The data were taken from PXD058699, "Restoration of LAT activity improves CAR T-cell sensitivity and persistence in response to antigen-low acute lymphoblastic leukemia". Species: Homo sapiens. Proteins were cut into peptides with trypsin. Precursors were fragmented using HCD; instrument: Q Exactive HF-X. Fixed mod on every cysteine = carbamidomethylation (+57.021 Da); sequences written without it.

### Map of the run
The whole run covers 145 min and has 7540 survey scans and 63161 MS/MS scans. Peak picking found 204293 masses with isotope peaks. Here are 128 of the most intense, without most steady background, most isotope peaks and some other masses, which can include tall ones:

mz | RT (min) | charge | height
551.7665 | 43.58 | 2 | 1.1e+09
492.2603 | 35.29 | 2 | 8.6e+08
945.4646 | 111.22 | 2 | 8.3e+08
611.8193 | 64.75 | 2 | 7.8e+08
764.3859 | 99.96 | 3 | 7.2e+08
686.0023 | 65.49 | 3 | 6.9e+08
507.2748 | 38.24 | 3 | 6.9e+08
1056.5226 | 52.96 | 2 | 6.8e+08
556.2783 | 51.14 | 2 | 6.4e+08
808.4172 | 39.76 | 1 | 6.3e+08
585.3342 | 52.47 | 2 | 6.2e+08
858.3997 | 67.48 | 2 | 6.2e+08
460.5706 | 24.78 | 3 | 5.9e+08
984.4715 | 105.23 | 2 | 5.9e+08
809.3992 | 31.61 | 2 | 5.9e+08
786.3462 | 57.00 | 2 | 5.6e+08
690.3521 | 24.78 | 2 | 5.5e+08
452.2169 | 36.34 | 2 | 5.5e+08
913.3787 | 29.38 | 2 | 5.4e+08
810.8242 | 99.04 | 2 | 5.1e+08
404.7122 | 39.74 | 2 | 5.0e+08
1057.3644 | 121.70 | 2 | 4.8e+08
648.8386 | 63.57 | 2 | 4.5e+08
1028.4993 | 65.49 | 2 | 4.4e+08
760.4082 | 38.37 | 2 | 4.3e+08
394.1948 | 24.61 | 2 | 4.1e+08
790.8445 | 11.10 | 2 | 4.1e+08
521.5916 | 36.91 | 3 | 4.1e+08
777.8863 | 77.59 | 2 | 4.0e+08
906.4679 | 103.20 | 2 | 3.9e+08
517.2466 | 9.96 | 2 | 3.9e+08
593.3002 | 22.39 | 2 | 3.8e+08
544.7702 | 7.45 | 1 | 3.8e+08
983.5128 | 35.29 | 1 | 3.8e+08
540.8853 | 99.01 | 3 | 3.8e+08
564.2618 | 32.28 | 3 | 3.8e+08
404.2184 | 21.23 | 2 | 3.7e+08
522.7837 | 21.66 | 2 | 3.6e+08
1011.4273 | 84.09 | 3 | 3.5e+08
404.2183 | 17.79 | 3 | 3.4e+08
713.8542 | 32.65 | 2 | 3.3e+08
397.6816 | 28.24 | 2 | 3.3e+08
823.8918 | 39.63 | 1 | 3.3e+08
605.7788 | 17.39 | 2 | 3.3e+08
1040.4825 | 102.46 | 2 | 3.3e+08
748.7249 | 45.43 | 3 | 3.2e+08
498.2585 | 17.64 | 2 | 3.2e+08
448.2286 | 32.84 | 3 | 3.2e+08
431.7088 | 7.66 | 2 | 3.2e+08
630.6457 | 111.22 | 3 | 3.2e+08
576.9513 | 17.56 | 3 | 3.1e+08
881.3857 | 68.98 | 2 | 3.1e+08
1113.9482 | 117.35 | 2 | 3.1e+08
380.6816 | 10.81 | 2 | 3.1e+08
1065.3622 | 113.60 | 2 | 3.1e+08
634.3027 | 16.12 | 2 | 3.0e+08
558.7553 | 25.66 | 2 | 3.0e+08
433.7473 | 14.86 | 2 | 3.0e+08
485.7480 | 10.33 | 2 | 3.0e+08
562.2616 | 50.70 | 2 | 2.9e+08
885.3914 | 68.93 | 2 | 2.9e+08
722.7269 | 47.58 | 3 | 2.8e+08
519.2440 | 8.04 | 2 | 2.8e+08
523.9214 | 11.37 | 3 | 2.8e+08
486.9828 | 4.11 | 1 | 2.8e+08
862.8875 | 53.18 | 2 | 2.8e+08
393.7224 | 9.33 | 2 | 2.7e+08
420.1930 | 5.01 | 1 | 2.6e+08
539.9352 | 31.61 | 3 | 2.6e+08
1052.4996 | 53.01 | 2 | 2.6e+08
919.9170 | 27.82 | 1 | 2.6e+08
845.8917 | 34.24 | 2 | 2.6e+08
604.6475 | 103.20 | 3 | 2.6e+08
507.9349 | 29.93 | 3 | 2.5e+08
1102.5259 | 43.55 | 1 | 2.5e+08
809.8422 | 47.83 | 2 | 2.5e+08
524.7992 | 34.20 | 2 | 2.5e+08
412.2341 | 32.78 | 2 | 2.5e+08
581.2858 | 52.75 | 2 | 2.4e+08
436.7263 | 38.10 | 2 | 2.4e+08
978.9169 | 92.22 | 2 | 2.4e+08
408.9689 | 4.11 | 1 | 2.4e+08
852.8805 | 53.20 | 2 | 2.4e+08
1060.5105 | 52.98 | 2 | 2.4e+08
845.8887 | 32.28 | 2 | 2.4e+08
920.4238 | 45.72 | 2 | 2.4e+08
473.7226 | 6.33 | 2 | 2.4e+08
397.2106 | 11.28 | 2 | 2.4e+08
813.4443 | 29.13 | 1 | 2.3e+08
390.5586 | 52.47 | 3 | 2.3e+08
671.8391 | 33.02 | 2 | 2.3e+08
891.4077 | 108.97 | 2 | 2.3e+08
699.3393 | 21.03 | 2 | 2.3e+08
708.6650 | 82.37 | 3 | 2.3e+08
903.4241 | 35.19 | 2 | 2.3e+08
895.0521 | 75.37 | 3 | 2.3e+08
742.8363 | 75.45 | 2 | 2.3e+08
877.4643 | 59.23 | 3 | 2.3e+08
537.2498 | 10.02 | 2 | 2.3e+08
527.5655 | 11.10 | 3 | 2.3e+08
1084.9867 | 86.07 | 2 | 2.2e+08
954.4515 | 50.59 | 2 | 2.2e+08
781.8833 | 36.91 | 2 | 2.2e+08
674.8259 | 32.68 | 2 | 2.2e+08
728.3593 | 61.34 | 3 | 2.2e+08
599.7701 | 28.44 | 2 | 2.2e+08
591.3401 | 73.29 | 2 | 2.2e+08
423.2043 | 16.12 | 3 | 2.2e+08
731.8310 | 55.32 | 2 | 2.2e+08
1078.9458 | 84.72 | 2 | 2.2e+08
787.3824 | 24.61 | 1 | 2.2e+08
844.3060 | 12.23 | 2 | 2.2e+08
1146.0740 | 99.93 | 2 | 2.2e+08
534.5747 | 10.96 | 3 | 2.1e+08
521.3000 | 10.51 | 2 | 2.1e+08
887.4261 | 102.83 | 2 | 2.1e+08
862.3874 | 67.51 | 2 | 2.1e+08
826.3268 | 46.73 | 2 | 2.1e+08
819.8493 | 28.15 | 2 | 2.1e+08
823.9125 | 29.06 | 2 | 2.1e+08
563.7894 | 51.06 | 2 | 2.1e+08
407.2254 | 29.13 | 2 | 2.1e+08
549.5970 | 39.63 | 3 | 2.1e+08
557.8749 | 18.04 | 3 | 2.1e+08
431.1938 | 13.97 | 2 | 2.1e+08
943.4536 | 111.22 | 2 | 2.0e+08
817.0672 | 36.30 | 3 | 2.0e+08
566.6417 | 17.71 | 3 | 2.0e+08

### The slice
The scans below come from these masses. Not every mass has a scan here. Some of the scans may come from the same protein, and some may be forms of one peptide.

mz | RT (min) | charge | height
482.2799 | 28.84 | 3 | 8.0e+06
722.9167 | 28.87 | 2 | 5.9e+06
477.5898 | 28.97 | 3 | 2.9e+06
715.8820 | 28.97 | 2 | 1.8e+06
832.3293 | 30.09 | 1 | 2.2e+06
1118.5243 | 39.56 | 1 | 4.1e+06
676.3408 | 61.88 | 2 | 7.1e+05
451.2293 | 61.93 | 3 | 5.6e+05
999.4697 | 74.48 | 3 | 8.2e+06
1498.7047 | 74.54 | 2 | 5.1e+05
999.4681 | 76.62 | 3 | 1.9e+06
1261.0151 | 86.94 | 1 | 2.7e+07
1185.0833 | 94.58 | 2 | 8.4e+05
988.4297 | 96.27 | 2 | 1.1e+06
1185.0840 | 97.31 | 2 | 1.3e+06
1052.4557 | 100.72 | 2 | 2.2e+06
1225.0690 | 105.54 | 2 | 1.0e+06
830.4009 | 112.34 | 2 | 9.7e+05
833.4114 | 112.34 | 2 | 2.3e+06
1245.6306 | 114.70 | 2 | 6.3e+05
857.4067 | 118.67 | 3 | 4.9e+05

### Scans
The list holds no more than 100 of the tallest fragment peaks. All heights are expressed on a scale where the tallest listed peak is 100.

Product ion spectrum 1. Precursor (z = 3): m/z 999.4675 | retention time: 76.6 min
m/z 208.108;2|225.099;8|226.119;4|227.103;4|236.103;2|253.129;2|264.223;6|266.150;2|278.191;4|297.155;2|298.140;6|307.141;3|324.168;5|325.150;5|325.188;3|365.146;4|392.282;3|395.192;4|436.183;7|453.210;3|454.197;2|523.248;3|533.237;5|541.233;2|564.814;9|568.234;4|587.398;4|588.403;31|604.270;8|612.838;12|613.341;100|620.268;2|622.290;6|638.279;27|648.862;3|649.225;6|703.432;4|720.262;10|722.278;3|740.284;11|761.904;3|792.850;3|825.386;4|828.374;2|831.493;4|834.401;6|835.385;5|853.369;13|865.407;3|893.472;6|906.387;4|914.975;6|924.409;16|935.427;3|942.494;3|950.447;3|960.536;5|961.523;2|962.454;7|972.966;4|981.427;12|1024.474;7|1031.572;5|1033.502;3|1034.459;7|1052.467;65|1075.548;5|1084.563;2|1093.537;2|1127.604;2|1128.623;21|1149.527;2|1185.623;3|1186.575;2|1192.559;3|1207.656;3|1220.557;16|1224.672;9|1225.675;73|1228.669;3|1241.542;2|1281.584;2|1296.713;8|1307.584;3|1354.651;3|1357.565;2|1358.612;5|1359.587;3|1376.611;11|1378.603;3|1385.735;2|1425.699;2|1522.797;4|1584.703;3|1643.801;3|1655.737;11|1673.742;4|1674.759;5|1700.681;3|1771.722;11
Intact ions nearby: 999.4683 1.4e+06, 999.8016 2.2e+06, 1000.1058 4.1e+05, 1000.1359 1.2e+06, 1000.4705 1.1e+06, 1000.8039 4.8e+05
Matched peaks:
* 264.223 = y2
* 392.282 = y3
* 588.403 = y5
* 703.432 = y6
* 831.493 = y7
* 960.536 = y8
* 1031.572 = y9
* 1128.623 = y10
* 564.814 = y10^2
* 1225.675 = y11
* 613.341 = y11^2
* 1296.713 = y12
* 648.862 = y12^2
* 1522.797 = y14
* 761.904 = y14^2
* 972.966 = y18^2
* 1186.575 = y23^2
* 225.099 = b2
* 324.168 = b3
* 453.210 = b4
* 568.234 = b5
* 740.284 = b7
* 853.369 = b8
* 924.409 = b9
* 981.427 = b10
* 1052.467 = b11
* 1149.527 = b12
* 1220.557 = b13
* 1307.584 = b14
* 1700.681 = b17
* 1771.722 = b18
* 1207.656 = y11-H2O
* 722.278 = b7-H2O
* 1034.459 = b11-H2O
* 1376.611 = b15-H3PO4
* 1673.742 = b18-H3PO4
* 1024.474 = a11
* 1192.559 = a13
* 226.119 = internal GAP
* 227.103 = internal PE
* 266.150 = internal APP
* 297.155 = internal AGAP
* 298.140 = internal PEA
* 325.188 = internal PVQ
* 395.192 = internal PEAP
* 523.248 = internal PPAEQ
* 638.279 = internal PPAEQD
* 649.225 = internal PASS[Phospho]PE
* 1674.759 = b18-H3PO4 M+1
Candidates, best first:
  SHVEDGDIAGAPASS[Phospho]PEAPPAEQDPVQLK[Label:2H(4)] | good, 95%
Protein: Ribosome-binding protein 1 (RRBP1, Q9P2E9)

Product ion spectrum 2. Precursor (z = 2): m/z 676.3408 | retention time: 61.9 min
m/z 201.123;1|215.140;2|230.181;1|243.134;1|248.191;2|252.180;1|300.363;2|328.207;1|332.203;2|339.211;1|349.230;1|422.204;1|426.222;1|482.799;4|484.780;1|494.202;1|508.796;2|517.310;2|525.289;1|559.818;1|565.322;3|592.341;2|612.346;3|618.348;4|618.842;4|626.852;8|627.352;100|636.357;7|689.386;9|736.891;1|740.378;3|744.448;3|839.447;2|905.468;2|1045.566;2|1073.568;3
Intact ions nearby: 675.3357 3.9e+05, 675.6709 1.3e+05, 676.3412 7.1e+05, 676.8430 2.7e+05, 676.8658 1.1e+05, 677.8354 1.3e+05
Matched peaks:
* 252.180 = y2
* 349.230 = y3
* 592.341 = y5
* 689.386 = y6
* 482.799 = y8^2
* 332.203 = y3-NH3
* 517.310 = y9-H3PO4^2
* 565.322 = b5-H3PO4
* 905.468 = b8-H3PO4
* 1073.568 = b10-H3PO4
* 627.352 = prec-H3PO4^2
Candidates, best first:
  YGS[Phospho]LR[Label:13C(6)]PGWPAR[Label:13C(6)] | speculative, 35%
Protein: Myosin light chain kinase, smooth muscle (MYLK, Q15746), if the peptide is right

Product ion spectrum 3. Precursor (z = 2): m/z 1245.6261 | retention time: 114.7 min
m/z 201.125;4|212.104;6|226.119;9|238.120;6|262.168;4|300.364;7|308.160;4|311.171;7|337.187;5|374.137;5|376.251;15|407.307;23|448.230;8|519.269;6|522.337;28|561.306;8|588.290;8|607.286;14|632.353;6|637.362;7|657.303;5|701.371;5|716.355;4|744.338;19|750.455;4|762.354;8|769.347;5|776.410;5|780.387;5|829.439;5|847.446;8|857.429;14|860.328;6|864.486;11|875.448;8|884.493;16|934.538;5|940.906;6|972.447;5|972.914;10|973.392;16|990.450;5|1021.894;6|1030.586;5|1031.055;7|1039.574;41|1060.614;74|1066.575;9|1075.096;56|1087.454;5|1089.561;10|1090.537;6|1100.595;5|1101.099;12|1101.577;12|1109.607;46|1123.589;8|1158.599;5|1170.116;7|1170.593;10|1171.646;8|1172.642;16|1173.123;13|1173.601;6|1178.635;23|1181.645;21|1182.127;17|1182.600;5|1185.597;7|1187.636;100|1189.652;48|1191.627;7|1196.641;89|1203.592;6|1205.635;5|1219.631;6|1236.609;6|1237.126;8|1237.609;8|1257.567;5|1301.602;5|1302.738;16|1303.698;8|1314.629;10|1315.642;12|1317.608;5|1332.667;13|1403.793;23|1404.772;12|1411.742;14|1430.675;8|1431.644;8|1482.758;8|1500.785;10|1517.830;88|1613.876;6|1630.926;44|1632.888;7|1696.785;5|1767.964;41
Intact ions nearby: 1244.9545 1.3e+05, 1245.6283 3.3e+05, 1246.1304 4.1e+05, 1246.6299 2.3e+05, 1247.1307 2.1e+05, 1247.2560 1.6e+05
Matched peaks:
* 407.307 = y3
* 522.337 = y4
* 637.362 = y5
* 750.455 = y6
* 864.486 = y7
* 1060.614 = y9
* 1189.652 = y10
* 1302.738 = y11
* 1403.793 = y12
* 1517.830 = y13
* 1630.926 = y14
* 1767.964 = y15
* 884.493 = y15^2
* 1039.574 = y18^2
* 1075.096 = y19^2
* 1158.599 = y20^2
* 860.328 = b8
* 1087.454 = b10
* 1301.602 = b12
* 847.446 = y7-NH3
* 1171.646 = y10-H2O
* 1172.642 = y10-NH3
* 1500.785 = y13-NH3
* 1613.876 = y14-NH3
* 1031.055 = y18-NH3^2
* 1066.575 = y19-NH3^2
* 1109.607 = y20-H3PO4^2
* 762.354 = b8-H3PO4
* 875.448 = b9-H3PO4
* 1090.537 = b11-H3PO4
* 1203.592 = b12-H3PO4
* 1332.667 = b13-H3PO4
* 1196.641 = prec-H3PO4^2
* 1236.609 = prec-H2O^2
* 1237.126 = prec-NH3^2
* 212.104 = internal PN
* 311.171 = internal PNV
* 448.230 = internal PNVH
Candidates, best first:
  SSS[Phospho]APNVHINTIEPVNIDDLIR[Label:13C(6)] | fair, 65%
  S[Phospho]SSAPNVHINTIEPVNIDDLIR[Label:13C(6)] | speculative, 30%
Protein: Serine/threonine-protein kinase B-raf (BRAF, P15056)

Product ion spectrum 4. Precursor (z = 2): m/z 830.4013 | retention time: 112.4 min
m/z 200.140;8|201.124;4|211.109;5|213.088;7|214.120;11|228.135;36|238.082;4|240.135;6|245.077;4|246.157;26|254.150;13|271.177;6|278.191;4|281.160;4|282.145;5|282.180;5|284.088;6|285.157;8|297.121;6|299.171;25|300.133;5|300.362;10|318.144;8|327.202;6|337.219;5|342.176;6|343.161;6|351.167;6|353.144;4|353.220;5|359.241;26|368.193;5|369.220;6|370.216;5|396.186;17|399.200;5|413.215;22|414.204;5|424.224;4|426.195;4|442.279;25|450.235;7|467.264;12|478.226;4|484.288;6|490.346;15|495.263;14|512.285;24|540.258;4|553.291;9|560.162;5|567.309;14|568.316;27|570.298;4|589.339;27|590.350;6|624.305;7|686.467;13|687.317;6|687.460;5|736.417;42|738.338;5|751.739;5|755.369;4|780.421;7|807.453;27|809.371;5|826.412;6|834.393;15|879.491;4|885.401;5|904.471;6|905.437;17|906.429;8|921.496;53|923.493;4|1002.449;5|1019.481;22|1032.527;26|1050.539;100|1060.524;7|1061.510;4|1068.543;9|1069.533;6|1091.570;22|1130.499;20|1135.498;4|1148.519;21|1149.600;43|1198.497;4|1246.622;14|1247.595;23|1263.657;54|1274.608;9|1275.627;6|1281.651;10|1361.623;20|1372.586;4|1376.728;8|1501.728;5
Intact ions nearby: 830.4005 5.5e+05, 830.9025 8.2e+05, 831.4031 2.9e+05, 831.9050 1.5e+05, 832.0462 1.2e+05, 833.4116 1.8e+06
Matched peaks:
* 246.157 = y2
* 359.241 = y3
* 540.258 = y4
* 687.317 = y5
* 834.393 = y6
* 905.437 = y7
* 1019.481 = y8
* 1148.519 = y9
* 1247.595 = y10
* 624.305 = y10^2
* 1361.623 = y11
* 299.171 = b3
* 413.215 = b4
* 512.285 = b5
* 755.369 = b7
* 826.412 = b8
* 442.279 = y4-H3PO4
* 589.339 = y5-H3PO4
* 736.417 = y6-H3PO4
* 807.453 = y7-H3PO4
* 921.496 = y8-H3PO4
* 1002.449 = y8-NH3
* 1050.539 = y9-H3PO4
* 1130.499 = y9-H2O
* 1149.600 = y10-H3PO4
* 1263.657 = y11-H3PO4
* 1376.728 = y12-H3PO4
* 281.160 = b3-H2O
* 282.145 = b3-NH3
* 396.186 = b4-NH3
* 495.263 = b5-NH3
* 738.338 = b7-NH3
* 809.371 = b8-NH3
* 271.177 = a3
* 484.288 = a5
* 200.140 = internal NI-CO
* 214.120 = internal NV
* 228.135 = internal NI
* 327.202 = internal INV
* 342.176 = internal NIN
* 343.161 = internal NVE
Candidates, best first:
  ANINVENAFFT[Phospho]LAR | firm, 99%
Protein: Ras-related protein Rab-8A (RAB8A, P61006)

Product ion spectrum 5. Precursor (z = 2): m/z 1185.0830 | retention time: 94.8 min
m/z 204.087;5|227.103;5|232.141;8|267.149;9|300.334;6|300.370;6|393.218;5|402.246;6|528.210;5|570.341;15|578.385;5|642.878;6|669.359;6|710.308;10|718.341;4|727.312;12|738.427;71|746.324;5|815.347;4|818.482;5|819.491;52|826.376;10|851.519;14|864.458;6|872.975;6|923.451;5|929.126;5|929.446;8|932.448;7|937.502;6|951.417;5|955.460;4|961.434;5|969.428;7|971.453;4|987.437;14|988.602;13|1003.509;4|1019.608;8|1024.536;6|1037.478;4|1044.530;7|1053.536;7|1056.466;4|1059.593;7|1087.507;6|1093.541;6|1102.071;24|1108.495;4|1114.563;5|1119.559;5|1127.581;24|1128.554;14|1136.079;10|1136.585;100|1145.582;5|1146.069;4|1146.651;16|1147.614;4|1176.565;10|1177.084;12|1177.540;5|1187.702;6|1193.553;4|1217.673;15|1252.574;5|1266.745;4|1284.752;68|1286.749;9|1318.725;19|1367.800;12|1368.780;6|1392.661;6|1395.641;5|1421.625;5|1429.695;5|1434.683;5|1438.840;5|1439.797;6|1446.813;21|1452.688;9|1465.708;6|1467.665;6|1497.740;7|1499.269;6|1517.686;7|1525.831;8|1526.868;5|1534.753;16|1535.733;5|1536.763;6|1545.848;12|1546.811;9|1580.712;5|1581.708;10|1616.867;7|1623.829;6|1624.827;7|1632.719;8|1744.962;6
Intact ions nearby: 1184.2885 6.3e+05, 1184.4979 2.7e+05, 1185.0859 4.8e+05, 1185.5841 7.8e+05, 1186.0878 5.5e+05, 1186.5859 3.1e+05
Matched peaks:
* 578.385 = y5
* 819.491 = y8
* 1019.608 = y10
* 1187.702 = y12
* 1284.752 = y13
* 642.878 = y13^2
* 1623.829 = y16
* 746.324 = b9
* 1266.745 = y13-H2O
* 1367.800 = y14-H3PO4
* 1438.840 = y15-H3PO4
* 815.347 = b10-H2O
* 987.437 = b12-H3PO4
* 1252.574 = b15-H3PO4
* 1452.688 = b17-H3PO4
* 718.341 = a9
* 1176.565 = prec-NH3^2
* 1624.827 = y16 M+1
Candidates, best first:
  GDGGSTTGLSAT[Phospho]PPASLPGSLTNVK[Label:2H(4)] | fair, 75%
  GDGGSTTGLS[Phospho]ATPPASLPGSLTNVK[Label:2H(4)] | speculative, 10%
Protein: Serine/threonine-protein kinase B-raf (BRAF, P15056)

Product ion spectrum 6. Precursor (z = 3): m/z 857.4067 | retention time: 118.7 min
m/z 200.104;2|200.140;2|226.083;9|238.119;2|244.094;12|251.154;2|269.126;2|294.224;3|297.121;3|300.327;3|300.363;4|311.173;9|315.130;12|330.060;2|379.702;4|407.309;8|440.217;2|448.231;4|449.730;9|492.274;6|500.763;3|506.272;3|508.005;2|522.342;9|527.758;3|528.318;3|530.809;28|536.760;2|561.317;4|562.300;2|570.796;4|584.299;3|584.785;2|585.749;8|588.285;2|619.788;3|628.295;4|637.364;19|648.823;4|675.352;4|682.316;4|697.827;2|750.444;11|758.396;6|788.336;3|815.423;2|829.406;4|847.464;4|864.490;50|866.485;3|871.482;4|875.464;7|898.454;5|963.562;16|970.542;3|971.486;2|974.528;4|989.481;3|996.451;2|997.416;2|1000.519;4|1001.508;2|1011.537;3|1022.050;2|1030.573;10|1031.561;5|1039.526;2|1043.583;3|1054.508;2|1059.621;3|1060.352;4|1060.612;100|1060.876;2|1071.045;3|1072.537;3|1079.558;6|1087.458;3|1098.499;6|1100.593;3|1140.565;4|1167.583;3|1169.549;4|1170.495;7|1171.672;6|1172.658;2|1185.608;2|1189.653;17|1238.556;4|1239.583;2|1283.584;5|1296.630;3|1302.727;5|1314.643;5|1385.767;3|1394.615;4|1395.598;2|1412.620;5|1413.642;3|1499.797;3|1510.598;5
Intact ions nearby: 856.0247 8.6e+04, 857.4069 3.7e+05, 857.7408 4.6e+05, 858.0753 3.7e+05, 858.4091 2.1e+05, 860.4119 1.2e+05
Matched peaks:
* 294.224 = y2
* 407.309 = y3
* 637.364 = y5
* 750.444 = y6
* 864.490 = y7
* 963.562 = y8
* 1060.612 = y9
* 530.809 = y9^2
* 1189.653 = y10
* 1302.727 = y11
* 1079.558 = y18^2
* 1087.458 = b10
* 1510.598 = b13
* 847.464 = y7-NH3
* 1043.583 = y9-NH3
* 1385.767 = y12-H3PO4
* 1030.573 = y18-H3PO4^2
* 1071.045 = y18-NH3^2
* 244.094 = b3-H3PO4
* 315.130 = b4-H3PO4
* 989.481 = b10-H3PO4
* 1170.495 = b11-H3PO4
* 585.749 = b11-H3PO4^2
* 1283.584 = b12-H3PO4
* 1412.620 = b13-H3PO4
* 311.173 = internal PNV
* 440.217 = internal EPVN
* 448.231 = internal PNVH
* 561.317 = internal PNVHI
Candidates, best first:
  SS[Phospho]SAPNVHINT[Phospho]IEPVNIDDLIR[Label:13C(6)] | speculative, 35%
  S[Phospho]SSAPNVHINT[Phospho]IEPVNIDDLIR[Label:13C(6)] | speculative, 35%
  SSS[Phospho]APNVHINT[Phospho]IEPVNIDDLIR[Label:13C(6)] | speculative, 25%
Protein: Serine/threonine-protein kinase B-raf (BRAF, P15056)

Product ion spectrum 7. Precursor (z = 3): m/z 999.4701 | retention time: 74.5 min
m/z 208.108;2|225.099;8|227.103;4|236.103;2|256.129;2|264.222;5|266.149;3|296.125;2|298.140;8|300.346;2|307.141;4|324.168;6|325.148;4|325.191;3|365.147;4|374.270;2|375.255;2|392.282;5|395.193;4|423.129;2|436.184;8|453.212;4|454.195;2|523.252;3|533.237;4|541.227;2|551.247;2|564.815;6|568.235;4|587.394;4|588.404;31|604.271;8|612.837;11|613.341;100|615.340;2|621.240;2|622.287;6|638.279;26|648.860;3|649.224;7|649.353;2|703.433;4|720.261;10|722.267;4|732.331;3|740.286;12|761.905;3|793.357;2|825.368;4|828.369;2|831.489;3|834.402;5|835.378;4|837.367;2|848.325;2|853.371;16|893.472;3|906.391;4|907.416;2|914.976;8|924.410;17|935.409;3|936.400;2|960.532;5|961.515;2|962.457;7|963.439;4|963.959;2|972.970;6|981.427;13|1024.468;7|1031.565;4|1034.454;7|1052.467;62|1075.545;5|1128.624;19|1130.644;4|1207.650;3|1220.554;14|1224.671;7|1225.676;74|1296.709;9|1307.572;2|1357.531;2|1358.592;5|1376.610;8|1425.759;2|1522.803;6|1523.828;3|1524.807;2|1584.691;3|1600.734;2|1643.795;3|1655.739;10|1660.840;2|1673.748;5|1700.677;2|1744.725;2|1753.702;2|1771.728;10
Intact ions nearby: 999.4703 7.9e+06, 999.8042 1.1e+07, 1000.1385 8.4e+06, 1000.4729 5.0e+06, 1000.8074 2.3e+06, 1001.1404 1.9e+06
Same precursor as scan 1, but 2 min earlier. Shared peaks include that scan's y10^2, y11, y11^2, y12, y12^2, y14, y14^2 and y18^2.
Matched peaks:
* 264.222 = y2
* 392.282 = y3
* 588.404 = y5
* 703.433 = y6
* 831.489 = y7
* 960.532 = y8
* 1031.565 = y9
* 1128.624 = y10
* 564.815 = y10^2
* 1225.676 = y11
* 613.341 = y11^2
* 1296.709 = y12
* 648.860 = y12^2
* 1425.759 = y13
* 1522.803 = y14
* 761.905 = y14^2
* 972.970 = y18^2
* 225.099 = b2
* 324.168 = b3
* 453.212 = b4
* 568.235 = b5
* 740.286 = b7
* 853.371 = b8
* 924.410 = b9
* 981.427 = b10
* 1052.467 = b11
* 1220.554 = b13
* 1700.677 = b17
* 1771.728 = b18
* 374.270 = y3-H2O
* 375.255 = y3-NH3
* 963.959 = y18-H2O^2
* 906.391 = b9-H2O
* 1034.454 = b11-H2O
* 1376.610 = b15-H3PO4
* 1673.748 = b18-H3PO4
* 1753.702 = b18-H2O
* 837.367 = b18-H3PO4^2
* 1024.468 = a11
* 227.103 = internal PE
* 256.129 = internal PAS
* 266.149 = internal APP
* 298.140 = internal PEA
* 395.193 = internal PEAP
* 423.129 = internal PASS[Phospho]
* 523.252 = internal PPAEQ
* 541.227 = internal PAEQD
* 638.279 = internal PPAEQD
* 649.224 = internal PASS[Phospho]PE
Candidates, best first:
  SHVEDGDIAGAPASS[Phospho]PEAPPAEQDPVQLK[Label:2H(4)] | good, 90%
  SHVEDGDIAGAPAS[Phospho]SPEAPPAEQDPVQLK[Label:2H(4)] | speculative, 10%
Protein: Ribosome-binding protein 1 (RRBP1, Q9P2E9)

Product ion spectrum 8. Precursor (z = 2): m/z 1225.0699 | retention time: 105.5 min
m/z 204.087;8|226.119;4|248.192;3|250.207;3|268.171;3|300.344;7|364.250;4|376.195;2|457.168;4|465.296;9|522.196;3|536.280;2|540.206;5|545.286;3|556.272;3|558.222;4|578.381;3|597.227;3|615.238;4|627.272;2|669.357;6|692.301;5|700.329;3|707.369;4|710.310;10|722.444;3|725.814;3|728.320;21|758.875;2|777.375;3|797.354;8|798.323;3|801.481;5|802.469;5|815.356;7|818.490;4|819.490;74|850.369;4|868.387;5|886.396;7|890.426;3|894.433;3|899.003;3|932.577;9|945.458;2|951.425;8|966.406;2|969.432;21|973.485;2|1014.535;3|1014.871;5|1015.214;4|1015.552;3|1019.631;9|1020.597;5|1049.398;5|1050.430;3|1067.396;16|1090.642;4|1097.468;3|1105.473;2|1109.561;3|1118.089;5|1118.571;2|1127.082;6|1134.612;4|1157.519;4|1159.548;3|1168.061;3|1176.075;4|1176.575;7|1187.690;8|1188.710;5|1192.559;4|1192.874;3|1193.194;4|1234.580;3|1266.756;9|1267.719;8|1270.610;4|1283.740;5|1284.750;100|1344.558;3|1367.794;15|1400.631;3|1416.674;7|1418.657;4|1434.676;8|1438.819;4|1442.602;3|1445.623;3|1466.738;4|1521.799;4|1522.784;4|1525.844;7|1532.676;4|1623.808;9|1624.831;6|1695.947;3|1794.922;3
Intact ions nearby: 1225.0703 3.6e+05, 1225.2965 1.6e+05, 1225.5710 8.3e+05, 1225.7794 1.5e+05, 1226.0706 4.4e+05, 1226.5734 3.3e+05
Matched peaks:
* 250.207 = y2
* 364.250 = y3
* 465.296 = y4
* 578.381 = y5
* 722.444 = y7
* 819.490 = y8
* 932.577 = y9
* 1090.642 = y11
* 1187.690 = y12
* 1284.750 = y13
* 801.481 = y8-H2O
* 802.469 = y8-NH3
* 1267.719 = y13-NH3
* 1367.794 = y14-H3PO4
* 1438.819 = y15-H3PO4
* 1525.844 = y16-H3PO4
* 1695.947 = y18-H3PO4
* 899.003 = y19-H3PO4^2
* 457.168 = b6-H3PO4
* 558.222 = b7-H3PO4
* 615.238 = b8-H3PO4
* 728.320 = b9-H3PO4
* 815.356 = b10-H3PO4
* 886.396 = b11-H3PO4
* 1067.396 = b12-H3PO4
* 1532.676 = b17-H3PO4
* 1176.075 = prec-H3PO4^2
* 1176.575 = prec-H3PO4^2 M+1
Candidates, best first:
  GDGGS[Phospho]TTGLSAT[Phospho]PPASLPGSLTNVK[Label:2H(4)] | fair, 65%
  GDGGST[Phospho]TGLSAT[Phospho]PPASLPGSLTNVK[Label:2H(4)] | speculative, 25%
  GDGGSTT[Phospho]GLSAT[Phospho]PPASLPGSLTNVK[Label:2H(4)] | speculative, 5%
Protein: Serine/threonine-protein kinase B-raf (BRAF, P15056)

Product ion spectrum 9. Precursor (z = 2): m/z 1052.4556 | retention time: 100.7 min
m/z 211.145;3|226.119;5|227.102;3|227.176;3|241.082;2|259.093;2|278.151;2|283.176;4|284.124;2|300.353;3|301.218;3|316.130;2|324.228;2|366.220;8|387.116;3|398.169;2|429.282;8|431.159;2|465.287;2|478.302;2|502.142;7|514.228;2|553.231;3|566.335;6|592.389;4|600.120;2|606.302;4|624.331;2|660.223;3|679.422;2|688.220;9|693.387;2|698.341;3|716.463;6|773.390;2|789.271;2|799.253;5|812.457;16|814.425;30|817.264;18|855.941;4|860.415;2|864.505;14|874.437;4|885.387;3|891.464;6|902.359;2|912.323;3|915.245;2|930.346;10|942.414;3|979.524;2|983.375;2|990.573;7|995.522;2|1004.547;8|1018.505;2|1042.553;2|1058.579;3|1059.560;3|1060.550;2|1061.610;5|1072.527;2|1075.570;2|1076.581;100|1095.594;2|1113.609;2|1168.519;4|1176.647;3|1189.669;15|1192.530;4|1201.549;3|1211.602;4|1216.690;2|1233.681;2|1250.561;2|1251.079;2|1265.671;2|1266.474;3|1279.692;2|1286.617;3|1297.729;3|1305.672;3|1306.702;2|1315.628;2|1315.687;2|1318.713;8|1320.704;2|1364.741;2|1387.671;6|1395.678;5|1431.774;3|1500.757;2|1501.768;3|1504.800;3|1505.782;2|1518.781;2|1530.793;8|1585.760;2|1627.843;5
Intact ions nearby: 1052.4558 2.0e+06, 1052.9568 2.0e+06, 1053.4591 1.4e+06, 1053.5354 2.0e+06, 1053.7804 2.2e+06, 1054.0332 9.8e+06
Matched peaks:
* 366.220 = y3
* 465.287 = y4
* 566.335 = y5
* 679.422 = y6
* 864.505 = y8
* 979.524 = y9
* 1076.581 = y10
* 1189.669 = y11
* 1318.713 = y12
* 1504.800 = y13
* 600.120 = b5
* 915.245 = b7
* 1058.579 = y10-H2O
* 1059.560 = y10-NH3
* 942.414 = y16-H2O^2
* 387.116 = b4-H3PO4
* 502.142 = b5-H3PO4
* 688.220 = b6-H3PO4
* 817.264 = b7-H3PO4
* 930.346 = b8-H3PO4
* 211.145 = internal IP
* 316.130 = internal WE
* 398.169 = internal PDGQ
* 431.159 = internal DWE
Candidates, best first:
  DSS[Phospho]DDWEIPDGQITVGQR[Label:13C(6)] | tentative, 60%
  DS[Phospho]SDDWEIPDGQITVGQR[Label:13C(6)] | tentative, 40%
Protein: Serine/threonine-protein kinase B-raf (BRAF, P15056)

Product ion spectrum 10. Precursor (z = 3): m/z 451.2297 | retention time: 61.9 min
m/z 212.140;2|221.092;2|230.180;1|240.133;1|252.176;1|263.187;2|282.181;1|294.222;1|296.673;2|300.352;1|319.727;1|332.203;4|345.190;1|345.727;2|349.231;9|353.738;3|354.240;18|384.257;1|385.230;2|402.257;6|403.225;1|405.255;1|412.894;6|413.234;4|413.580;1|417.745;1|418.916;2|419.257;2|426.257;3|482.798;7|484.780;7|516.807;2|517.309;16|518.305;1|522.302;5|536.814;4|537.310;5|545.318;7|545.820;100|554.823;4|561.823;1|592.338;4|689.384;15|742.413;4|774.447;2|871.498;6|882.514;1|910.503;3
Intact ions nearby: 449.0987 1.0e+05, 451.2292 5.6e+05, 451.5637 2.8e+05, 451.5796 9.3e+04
Matched peaks:
* 252.176 = y2
* 349.231 = y3
* 689.384 = y6
* 426.257 = y7^2
* 482.798 = y8^2
* 221.092 = b2
* 332.203 = y3-NH3
* 417.745 = y7-NH3^2
* 517.309 = y9-H3PO4^2
* 545.820 = y10-H3PO4^2
Candidates, best first:
  YGS[Phospho]LR[Label:13C(6)]PGWPAR[Label:13C(6)] | firm, 99%
Protein: Myosin light chain kinase, smooth muscle (MYLK, Q15746)

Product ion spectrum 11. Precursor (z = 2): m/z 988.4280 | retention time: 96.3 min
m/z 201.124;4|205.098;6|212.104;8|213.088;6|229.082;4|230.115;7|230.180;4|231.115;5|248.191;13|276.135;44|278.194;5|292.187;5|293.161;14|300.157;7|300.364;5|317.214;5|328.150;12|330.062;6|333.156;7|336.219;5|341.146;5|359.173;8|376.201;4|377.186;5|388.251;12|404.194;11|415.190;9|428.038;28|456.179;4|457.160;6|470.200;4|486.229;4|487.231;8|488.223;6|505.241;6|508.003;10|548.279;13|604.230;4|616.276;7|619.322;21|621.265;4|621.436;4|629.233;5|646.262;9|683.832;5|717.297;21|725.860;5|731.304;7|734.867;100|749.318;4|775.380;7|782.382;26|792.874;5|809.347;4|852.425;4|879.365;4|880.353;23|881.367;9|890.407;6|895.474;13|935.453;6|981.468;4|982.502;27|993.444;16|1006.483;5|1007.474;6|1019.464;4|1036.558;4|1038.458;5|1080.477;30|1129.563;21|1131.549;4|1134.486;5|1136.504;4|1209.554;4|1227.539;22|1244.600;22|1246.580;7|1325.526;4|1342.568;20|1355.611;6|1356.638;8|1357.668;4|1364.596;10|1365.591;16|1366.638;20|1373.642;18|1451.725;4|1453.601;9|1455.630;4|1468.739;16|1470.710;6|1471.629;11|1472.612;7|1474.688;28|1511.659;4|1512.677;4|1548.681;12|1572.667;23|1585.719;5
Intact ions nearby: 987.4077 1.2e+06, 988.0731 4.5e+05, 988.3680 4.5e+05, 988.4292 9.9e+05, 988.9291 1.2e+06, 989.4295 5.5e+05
Matched peaks:
* 248.191 = y2
* 415.190 = y3
* 486.229 = y4
* 646.262 = y5
* 717.297 = y6
* 880.353 = y7
* 993.444 = y8
* 1080.477 = y9
* 1227.539 = y10
* 1342.568 = y11
* 1471.629 = y12
* 1572.667 = y13
* 276.135 = b3
* 404.194 = b4
* 505.241 = b5
* 749.318 = b7
* 230.180 = y2-H2O
* 317.214 = y3-H3PO4
* 388.251 = y4-H3PO4
* 548.279 = y5-H3PO4
* 629.233 = y5-NH3
* 619.322 = y6-H3PO4
* 782.382 = y7-H3PO4
* 895.474 = y8-H3PO4
* 982.502 = y9-H3PO4
* 1129.563 = y10-H3PO4
* 1244.600 = y11-H3PO4
* 1373.642 = y12-H3PO4
* 1453.601 = y12-H2O
* 1474.688 = y13-H3PO4
* 487.231 = b5-H2O
* 488.223 = b5-NH3
* 616.276 = b6-H2O
* 731.304 = b7-H2O
* 879.365 = b8-NH3
* 1472.612 = b13-H2O
* 376.201 = a4
* 201.124 = internal SL
* 205.098 = internal GF
* 212.104 = internal QT-H2O
* 230.115 = internal QT
* 333.156 = internal GFQ
* 359.173 = internal FQT-H2O
* 377.186 = internal FQT
Candidates, best first:
  AGFQTEDFSLYACAS[Phospho]PK[Label:2H(4)] | firm, 99%
Protein: Serine/threonine-protein kinase B-raf (BRAF, P15056)

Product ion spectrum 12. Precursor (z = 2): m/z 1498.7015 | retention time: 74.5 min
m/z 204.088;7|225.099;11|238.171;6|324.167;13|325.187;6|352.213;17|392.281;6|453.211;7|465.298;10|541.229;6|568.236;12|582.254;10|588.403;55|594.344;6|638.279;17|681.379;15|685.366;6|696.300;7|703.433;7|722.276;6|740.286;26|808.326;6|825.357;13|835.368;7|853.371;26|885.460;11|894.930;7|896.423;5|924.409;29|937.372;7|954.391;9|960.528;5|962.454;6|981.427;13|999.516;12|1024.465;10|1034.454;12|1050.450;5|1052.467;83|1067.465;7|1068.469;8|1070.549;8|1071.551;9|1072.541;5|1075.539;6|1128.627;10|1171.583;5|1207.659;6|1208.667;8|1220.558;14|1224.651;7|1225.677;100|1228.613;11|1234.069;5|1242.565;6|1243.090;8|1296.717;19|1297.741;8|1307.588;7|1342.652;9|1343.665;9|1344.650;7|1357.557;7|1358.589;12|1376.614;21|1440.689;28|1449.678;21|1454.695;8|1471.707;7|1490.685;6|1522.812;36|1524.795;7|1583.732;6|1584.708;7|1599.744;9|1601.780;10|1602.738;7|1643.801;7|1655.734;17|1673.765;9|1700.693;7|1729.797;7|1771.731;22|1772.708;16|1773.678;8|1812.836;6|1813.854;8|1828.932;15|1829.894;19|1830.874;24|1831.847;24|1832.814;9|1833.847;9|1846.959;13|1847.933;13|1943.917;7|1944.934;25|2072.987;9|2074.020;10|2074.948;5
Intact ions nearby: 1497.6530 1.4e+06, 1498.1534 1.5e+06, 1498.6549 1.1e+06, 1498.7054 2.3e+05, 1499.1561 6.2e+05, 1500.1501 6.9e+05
The same neutral mass as scan 7, at another charge and at about the same time. Shared peaks include that scan's y3, y5, y6, y8, y10, y11, y12 and y14.
Matched peaks:
* 392.281 = y3
* 588.403 = y5
* 703.433 = y6
* 960.528 = y8
* 1128.627 = y10
* 1225.677 = y11
* 1296.717 = y12
* 1522.812 = y14
* 1944.934 = y18
* 2072.987 = y20
* 225.099 = b2
* 324.167 = b3
* 453.211 = b4
* 568.236 = b5
* 740.286 = b7
* 853.371 = b8
* 924.409 = b9
* 981.427 = b10
* 1052.467 = b11
* 1220.558 = b13
* 1307.588 = b14
* 1700.693 = b17
* 1771.731 = b18
* 1207.659 = y11-H2O
* 1846.959 = y18-H3PO4
* 722.276 = b7-H2O
* 835.368 = b8-H2O
* 1034.454 = b11-H2O
* 1376.614 = b15-H3PO4
* 1358.589 = b27-NH3^2
* 325.187 = internal PVQ
* 541.229 = internal PAEQD
* 638.279 = internal PPAEQD
* 1208.667 = y11-H2O M+1
Candidates, best first:
  SHVEDGDIAGAPASS[Phospho]PEAPPAEQDPVQLK[Label:2H(4)] | firm, 98%
Protein: Ribosome-binding protein 1 (RRBP1, Q9P2E9)

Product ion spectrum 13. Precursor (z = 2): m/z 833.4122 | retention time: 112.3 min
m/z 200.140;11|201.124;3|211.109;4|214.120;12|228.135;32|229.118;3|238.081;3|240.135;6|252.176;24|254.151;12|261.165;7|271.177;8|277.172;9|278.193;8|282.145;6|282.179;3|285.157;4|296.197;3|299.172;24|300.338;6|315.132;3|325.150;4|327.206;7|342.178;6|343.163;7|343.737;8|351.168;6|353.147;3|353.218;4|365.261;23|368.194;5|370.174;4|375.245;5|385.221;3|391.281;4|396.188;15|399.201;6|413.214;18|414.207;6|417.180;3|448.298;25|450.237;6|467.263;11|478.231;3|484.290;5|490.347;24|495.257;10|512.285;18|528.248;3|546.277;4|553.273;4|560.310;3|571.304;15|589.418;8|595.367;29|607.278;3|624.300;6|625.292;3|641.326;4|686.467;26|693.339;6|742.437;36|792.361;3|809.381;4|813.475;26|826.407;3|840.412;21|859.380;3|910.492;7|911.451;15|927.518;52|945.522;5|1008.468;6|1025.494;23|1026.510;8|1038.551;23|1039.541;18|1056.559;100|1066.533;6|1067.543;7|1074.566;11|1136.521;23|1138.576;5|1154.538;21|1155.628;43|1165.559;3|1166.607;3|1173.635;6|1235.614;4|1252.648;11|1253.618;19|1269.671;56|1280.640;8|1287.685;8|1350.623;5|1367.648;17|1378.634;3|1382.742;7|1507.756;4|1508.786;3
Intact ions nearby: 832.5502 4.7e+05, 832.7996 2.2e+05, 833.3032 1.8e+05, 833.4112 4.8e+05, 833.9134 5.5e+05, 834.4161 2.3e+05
Relative to scan 4, this peptide measures about 6.02 Da heavier. Shared peaks include that scan's b3, b4, b5 and b8. Moved by the same mass: scan 4's y2 to 252.176, y3 to 365.261, y4 to 546.277, y5 to 693.339, y6 to 840.412.
Matched peaks:
* 252.176 = y2
* 365.261 = y3
* 546.277 = y4
* 693.339 = y5
* 840.412 = y6
* 911.451 = y7
* 1025.494 = y8
* 1154.538 = y9
* 1253.618 = y10
* 1367.648 = y11
* 299.172 = b3
* 413.214 = b4
* 512.285 = b5
* 641.326 = b6
* 826.407 = b8
* 448.298 = y4-H3PO4
* 595.367 = y5-H3PO4
* 742.437 = y6-H3PO4
* 813.475 = y7-H3PO4
* 927.518 = y8-H3PO4
* 1008.468 = y8-NH3
* 1056.559 = y9-H3PO4
* 1136.521 = y9-H2O
* 1155.628 = y10-H3PO4
* 1269.671 = y11-H3PO4
* 1350.623 = y11-NH3
* 1382.742 = y12-H3PO4
* 282.145 = b3-NH3
* 396.188 = b4-NH3
* 495.257 = b5-NH3
* 624.300 = b6-NH3
* 809.381 = b8-NH3
* 271.177 = a3
* 385.221 = a4
* 484.290 = a5
* 200.140 = internal NI-CO
* 201.124 = internal VE-CO
* 211.109 = internal VE-H2O
* 214.120 = internal NV
* 228.135 = internal NI
* 229.118 = internal VE
* 315.132 = internal ENA
* 325.150 = internal NVE-H2O
* 327.206 = internal INV
* 342.178 = internal NIN
* 343.163 = internal NVE
Candidates, best first:
  ANINVENAFFT[Phospho]LAR[Label:13C(6)] | firm, 99%
Protein: Ras-related protein Rab-8A (RAB8A, P61006)

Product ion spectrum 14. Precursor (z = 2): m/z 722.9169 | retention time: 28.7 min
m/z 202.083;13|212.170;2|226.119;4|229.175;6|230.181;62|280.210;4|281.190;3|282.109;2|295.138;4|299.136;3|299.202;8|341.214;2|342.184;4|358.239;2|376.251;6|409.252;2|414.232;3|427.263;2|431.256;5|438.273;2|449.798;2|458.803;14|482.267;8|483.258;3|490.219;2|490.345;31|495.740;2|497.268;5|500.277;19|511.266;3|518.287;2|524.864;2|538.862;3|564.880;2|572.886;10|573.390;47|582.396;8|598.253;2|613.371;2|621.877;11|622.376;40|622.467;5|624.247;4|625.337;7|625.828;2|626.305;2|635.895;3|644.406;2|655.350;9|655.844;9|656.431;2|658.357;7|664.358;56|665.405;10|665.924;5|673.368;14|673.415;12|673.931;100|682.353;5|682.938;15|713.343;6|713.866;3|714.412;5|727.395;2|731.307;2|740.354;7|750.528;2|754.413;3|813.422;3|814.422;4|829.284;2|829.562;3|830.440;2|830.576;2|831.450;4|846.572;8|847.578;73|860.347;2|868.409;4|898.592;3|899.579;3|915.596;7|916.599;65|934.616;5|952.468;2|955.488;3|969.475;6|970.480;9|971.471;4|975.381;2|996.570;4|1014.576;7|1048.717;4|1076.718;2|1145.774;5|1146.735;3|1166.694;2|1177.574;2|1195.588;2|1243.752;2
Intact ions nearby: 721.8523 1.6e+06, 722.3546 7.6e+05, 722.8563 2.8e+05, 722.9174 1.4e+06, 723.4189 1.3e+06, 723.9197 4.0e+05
Matched peaks:
* 280.210 = y2
* 490.345 = y4
* 622.467 = y5
* 750.528 = y6
* 847.578 = y7
* 1014.576 = y8
* 1243.752 = y10
* 622.376 = y10^2
* 202.083 = b2
* 299.136 = b3
* 431.256 = b4
* 598.253 = b5
* 955.488 = b8
* 916.599 = y8-H3PO4
* 996.570 = y8-H2O
* 458.803 = y8-H3PO4^2
* 1048.717 = y9-H3PO4
* 524.864 = y9-H3PO4^2
* 1145.774 = y10-H3PO4
* 573.390 = y10-H3PO4^2
* 613.371 = y10-H2O^2
* 282.109 = b3-NH3
* 414.232 = b4-NH3
* 500.277 = b5-H3PO4
* 673.931 = prec-H3PO4^2
* 226.119 = internal PQ
* 230.181 = internal PK[Label:2H(4)]
* 358.239 = internal PQK[Label:2H(4)]
* 754.413 = internal PK[Label:2H(4)]S[Phospho]PQK[Label:2H(4)]
Candidates, best first:
  SNPK[Label:2H(4)]S[Phospho]PQK[Label:2H(4)]PIVR[Label:13C(6)] | firm, 99%
Protein: Serine/threonine-protein kinase B-raf (BRAF, P15056)

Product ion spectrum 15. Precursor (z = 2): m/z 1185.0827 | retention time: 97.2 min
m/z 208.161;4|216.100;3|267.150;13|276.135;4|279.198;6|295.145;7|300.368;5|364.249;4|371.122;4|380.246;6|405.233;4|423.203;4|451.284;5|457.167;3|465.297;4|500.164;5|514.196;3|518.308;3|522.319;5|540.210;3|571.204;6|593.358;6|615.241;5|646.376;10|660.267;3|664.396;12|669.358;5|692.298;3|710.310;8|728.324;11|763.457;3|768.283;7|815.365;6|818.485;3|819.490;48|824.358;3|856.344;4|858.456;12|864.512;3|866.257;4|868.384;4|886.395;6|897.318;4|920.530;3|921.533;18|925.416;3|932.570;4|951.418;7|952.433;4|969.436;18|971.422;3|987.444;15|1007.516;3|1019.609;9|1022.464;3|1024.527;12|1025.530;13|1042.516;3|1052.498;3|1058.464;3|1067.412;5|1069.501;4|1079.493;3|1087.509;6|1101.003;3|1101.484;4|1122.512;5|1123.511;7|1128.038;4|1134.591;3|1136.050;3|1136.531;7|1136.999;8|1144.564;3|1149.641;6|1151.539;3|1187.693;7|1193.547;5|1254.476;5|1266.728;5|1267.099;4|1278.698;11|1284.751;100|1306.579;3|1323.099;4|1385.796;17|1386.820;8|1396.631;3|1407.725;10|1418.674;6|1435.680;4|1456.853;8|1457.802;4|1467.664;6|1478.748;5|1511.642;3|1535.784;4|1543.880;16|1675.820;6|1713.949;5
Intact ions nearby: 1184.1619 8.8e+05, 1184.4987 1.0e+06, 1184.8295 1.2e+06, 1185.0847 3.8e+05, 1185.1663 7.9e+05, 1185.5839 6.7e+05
Matched peaks:
* 364.249 = y3
* 465.297 = y4
* 819.490 = y8
* 932.570 = y9
* 1019.609 = y10
* 1187.693 = y12
* 1284.751 = y13
* 1385.796 = y14
* 1456.853 = y15
* 1543.880 = y16
* 1713.949 = y18
* 1266.728 = y13-H2O
* 457.167 = b6-H3PO4
* 615.241 = b8-H3PO4
* 728.324 = b9-H3PO4
* 815.365 = b10-H3PO4
* 886.395 = b11-H3PO4
* 987.444 = b12-H3PO4
* 1067.412 = b12-H2O
Candidates, best first:
  GDGGS[Phospho]TTGLSATPPASLPGSLTNVK[Label:2H(4)] | tentative, 40%
  GDGGST[Phospho]TGLSATPPASLPGSLTNVK[Label:2H(4)] | speculative, 30%
  GDGGSTT[Phospho]GLSATPPASLPGSLTNVK[Label:2H(4)] | speculative, 25%
Protein: Serine/threonine-protein kinase B-raf (BRAF, P15056)

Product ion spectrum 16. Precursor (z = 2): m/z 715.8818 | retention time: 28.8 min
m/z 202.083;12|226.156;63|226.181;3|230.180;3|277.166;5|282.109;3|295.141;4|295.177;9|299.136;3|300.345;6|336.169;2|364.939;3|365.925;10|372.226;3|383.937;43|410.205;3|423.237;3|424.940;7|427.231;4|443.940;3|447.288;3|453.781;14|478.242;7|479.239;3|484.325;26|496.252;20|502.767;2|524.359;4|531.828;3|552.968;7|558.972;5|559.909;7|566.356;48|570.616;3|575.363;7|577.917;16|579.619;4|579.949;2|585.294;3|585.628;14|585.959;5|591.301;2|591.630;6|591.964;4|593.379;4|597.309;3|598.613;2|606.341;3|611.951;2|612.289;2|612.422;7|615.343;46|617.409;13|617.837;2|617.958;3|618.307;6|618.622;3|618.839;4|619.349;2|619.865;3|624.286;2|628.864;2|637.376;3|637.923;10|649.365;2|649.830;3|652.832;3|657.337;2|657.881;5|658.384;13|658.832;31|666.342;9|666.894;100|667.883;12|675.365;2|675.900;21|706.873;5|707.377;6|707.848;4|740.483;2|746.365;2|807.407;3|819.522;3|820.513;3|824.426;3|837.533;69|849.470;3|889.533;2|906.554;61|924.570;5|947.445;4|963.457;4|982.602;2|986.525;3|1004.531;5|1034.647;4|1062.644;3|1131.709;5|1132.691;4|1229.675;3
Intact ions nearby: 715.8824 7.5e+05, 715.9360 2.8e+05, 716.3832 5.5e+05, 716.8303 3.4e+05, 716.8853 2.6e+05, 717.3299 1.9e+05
Relative to scan 14, the neutral mass is about 14.07 Da lighter. The peaks in common include scan 14's b2 and b3. Moved by the same mass, divided by the ion's charge: scan 14's y10 to 1229.675, y10^2 to 615.343.
Matched peaks:
* 484.325 = y4
* 612.422 = y5
* 740.483 = y6
* 837.533 = y7
* 1004.531 = y8
* 502.767 = y8^2
* 1229.675 = y10
* 615.343 = y10^2
* 202.083 = b2
* 299.136 = b3
* 427.231 = b4
* 947.445 = b8
* 820.513 = y7-NH3
* 906.554 = y8-H3PO4
* 986.525 = y8-H2O
* 453.781 = y8-H3PO4^2
* 1034.647 = y9-H3PO4
* 1131.709 = y10-H3PO4
* 566.356 = y10-H3PO4^2
* 606.341 = y10-H2O^2
* 282.109 = b3-NH3
* 410.205 = b4-NH3
* 496.252 = b5-H3PO4
* 849.470 = b8-H3PO4
* 666.894 = prec-H3PO4^2
* 706.873 = prec-H2O^2
* 226.156 = internal PK
* 746.365 = internal PKS[Phospho]PQK
* 707.377 = prec-H2O^2 M+1
Candidates, best first:
  SNPKS[Phospho]PQKPIVR | firm, 99%
Protein: Serine/threonine-protein kinase B-raf (BRAF, P15056)

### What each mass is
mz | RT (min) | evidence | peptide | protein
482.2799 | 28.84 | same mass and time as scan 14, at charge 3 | SNPK[Label:2H(4)]S[Phospho]PQK[Label:2H(4)]PIVR[Label:13C(6)] | BRAF
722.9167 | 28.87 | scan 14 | SNPK[Label:2H(4)]S[Phospho]PQK[Label:2H(4)]PIVR[Label:13C(6)] | BRAF
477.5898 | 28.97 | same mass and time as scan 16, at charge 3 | SNPKS[Phospho]PQKPIVR | BRAF
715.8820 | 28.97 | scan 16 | SNPKS[Phospho]PQKPIVR | BRAF
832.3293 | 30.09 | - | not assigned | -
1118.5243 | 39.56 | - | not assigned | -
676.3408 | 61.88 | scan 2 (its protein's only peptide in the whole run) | YGS[Phospho]LR[Label:13C(6)]PGWPAR[Label:13C(6)] (only a guess) | MYLK, if the peptide is right (rests on one peptide)
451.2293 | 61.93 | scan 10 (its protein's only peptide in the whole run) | YGS[Phospho]LR[Label:13C(6)]PGWPAR[Label:13C(6)] | MYLK (rests on one peptide)
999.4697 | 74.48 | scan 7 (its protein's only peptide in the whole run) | SHVEDGDIAGAPASS[Phospho]PEAPPAEQDPVQLK[Label:2H(4)] (site uncertain) | RRBP1 (rests on one peptide)
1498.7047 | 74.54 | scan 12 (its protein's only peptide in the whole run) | SHVEDGDIAGAPASS[Phospho]PEAPPAEQDPVQLK[Label:2H(4)] | RRBP1 (rests on one peptide)
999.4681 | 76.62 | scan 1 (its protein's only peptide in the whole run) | SHVEDGDIAGAPASS[Phospho]PEAPPAEQDPVQLK[Label:2H(4)] | RRBP1 (rests on one peptide)
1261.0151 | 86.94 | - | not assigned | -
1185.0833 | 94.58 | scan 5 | GDGGSTTGLSAT[Phospho]PPASLPGSLTNVK[Label:2H(4)] (site uncertain) | BRAF
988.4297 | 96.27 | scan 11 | AGFQTEDFSLYACAS[Phospho]PK[Label:2H(4)] | BRAF
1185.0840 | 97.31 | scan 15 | GDGGS[Phospho]TTGLSATPPASLPGSLTNVK[Label:2H(4)] (site uncertain) | BRAF
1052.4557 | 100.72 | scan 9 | DSS[Phospho]DDWEIPDGQITVGQR[Label:13C(6)] (site uncertain) | BRAF
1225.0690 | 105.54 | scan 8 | GDGGS[Phospho]TTGLSAT[Phospho]PPASLPGSLTNVK[Label:2H(4)] (site uncertain) | BRAF
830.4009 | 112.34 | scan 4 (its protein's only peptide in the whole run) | ANINVENAFFT[Phospho]LAR | RAB8A (rests on one peptide)
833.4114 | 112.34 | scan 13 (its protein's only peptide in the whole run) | ANINVENAFFT[Phospho]LAR[Label:13C(6)] | RAB8A (rests on one peptide)
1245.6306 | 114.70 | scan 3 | SSS[Phospho]APNVHINTIEPVNIDDLIR[Label:13C(6)] (site uncertain) | BRAF
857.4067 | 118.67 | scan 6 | SS[Phospho]SAPNVHINT[Phospho]IEPVNIDDLIR[Label:13C(6)] (site uncertain) | BRAF

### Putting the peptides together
- Scans 3, 5, 6, 8, 9, 11, 14, 15 and 16: 5 peptides of Serine/threonine-protein kinase B-raf (BRAF, P15056). These scans cover residues 147-158, 363-384, 390-414, 445-462 and 736-752 of its 766 residues.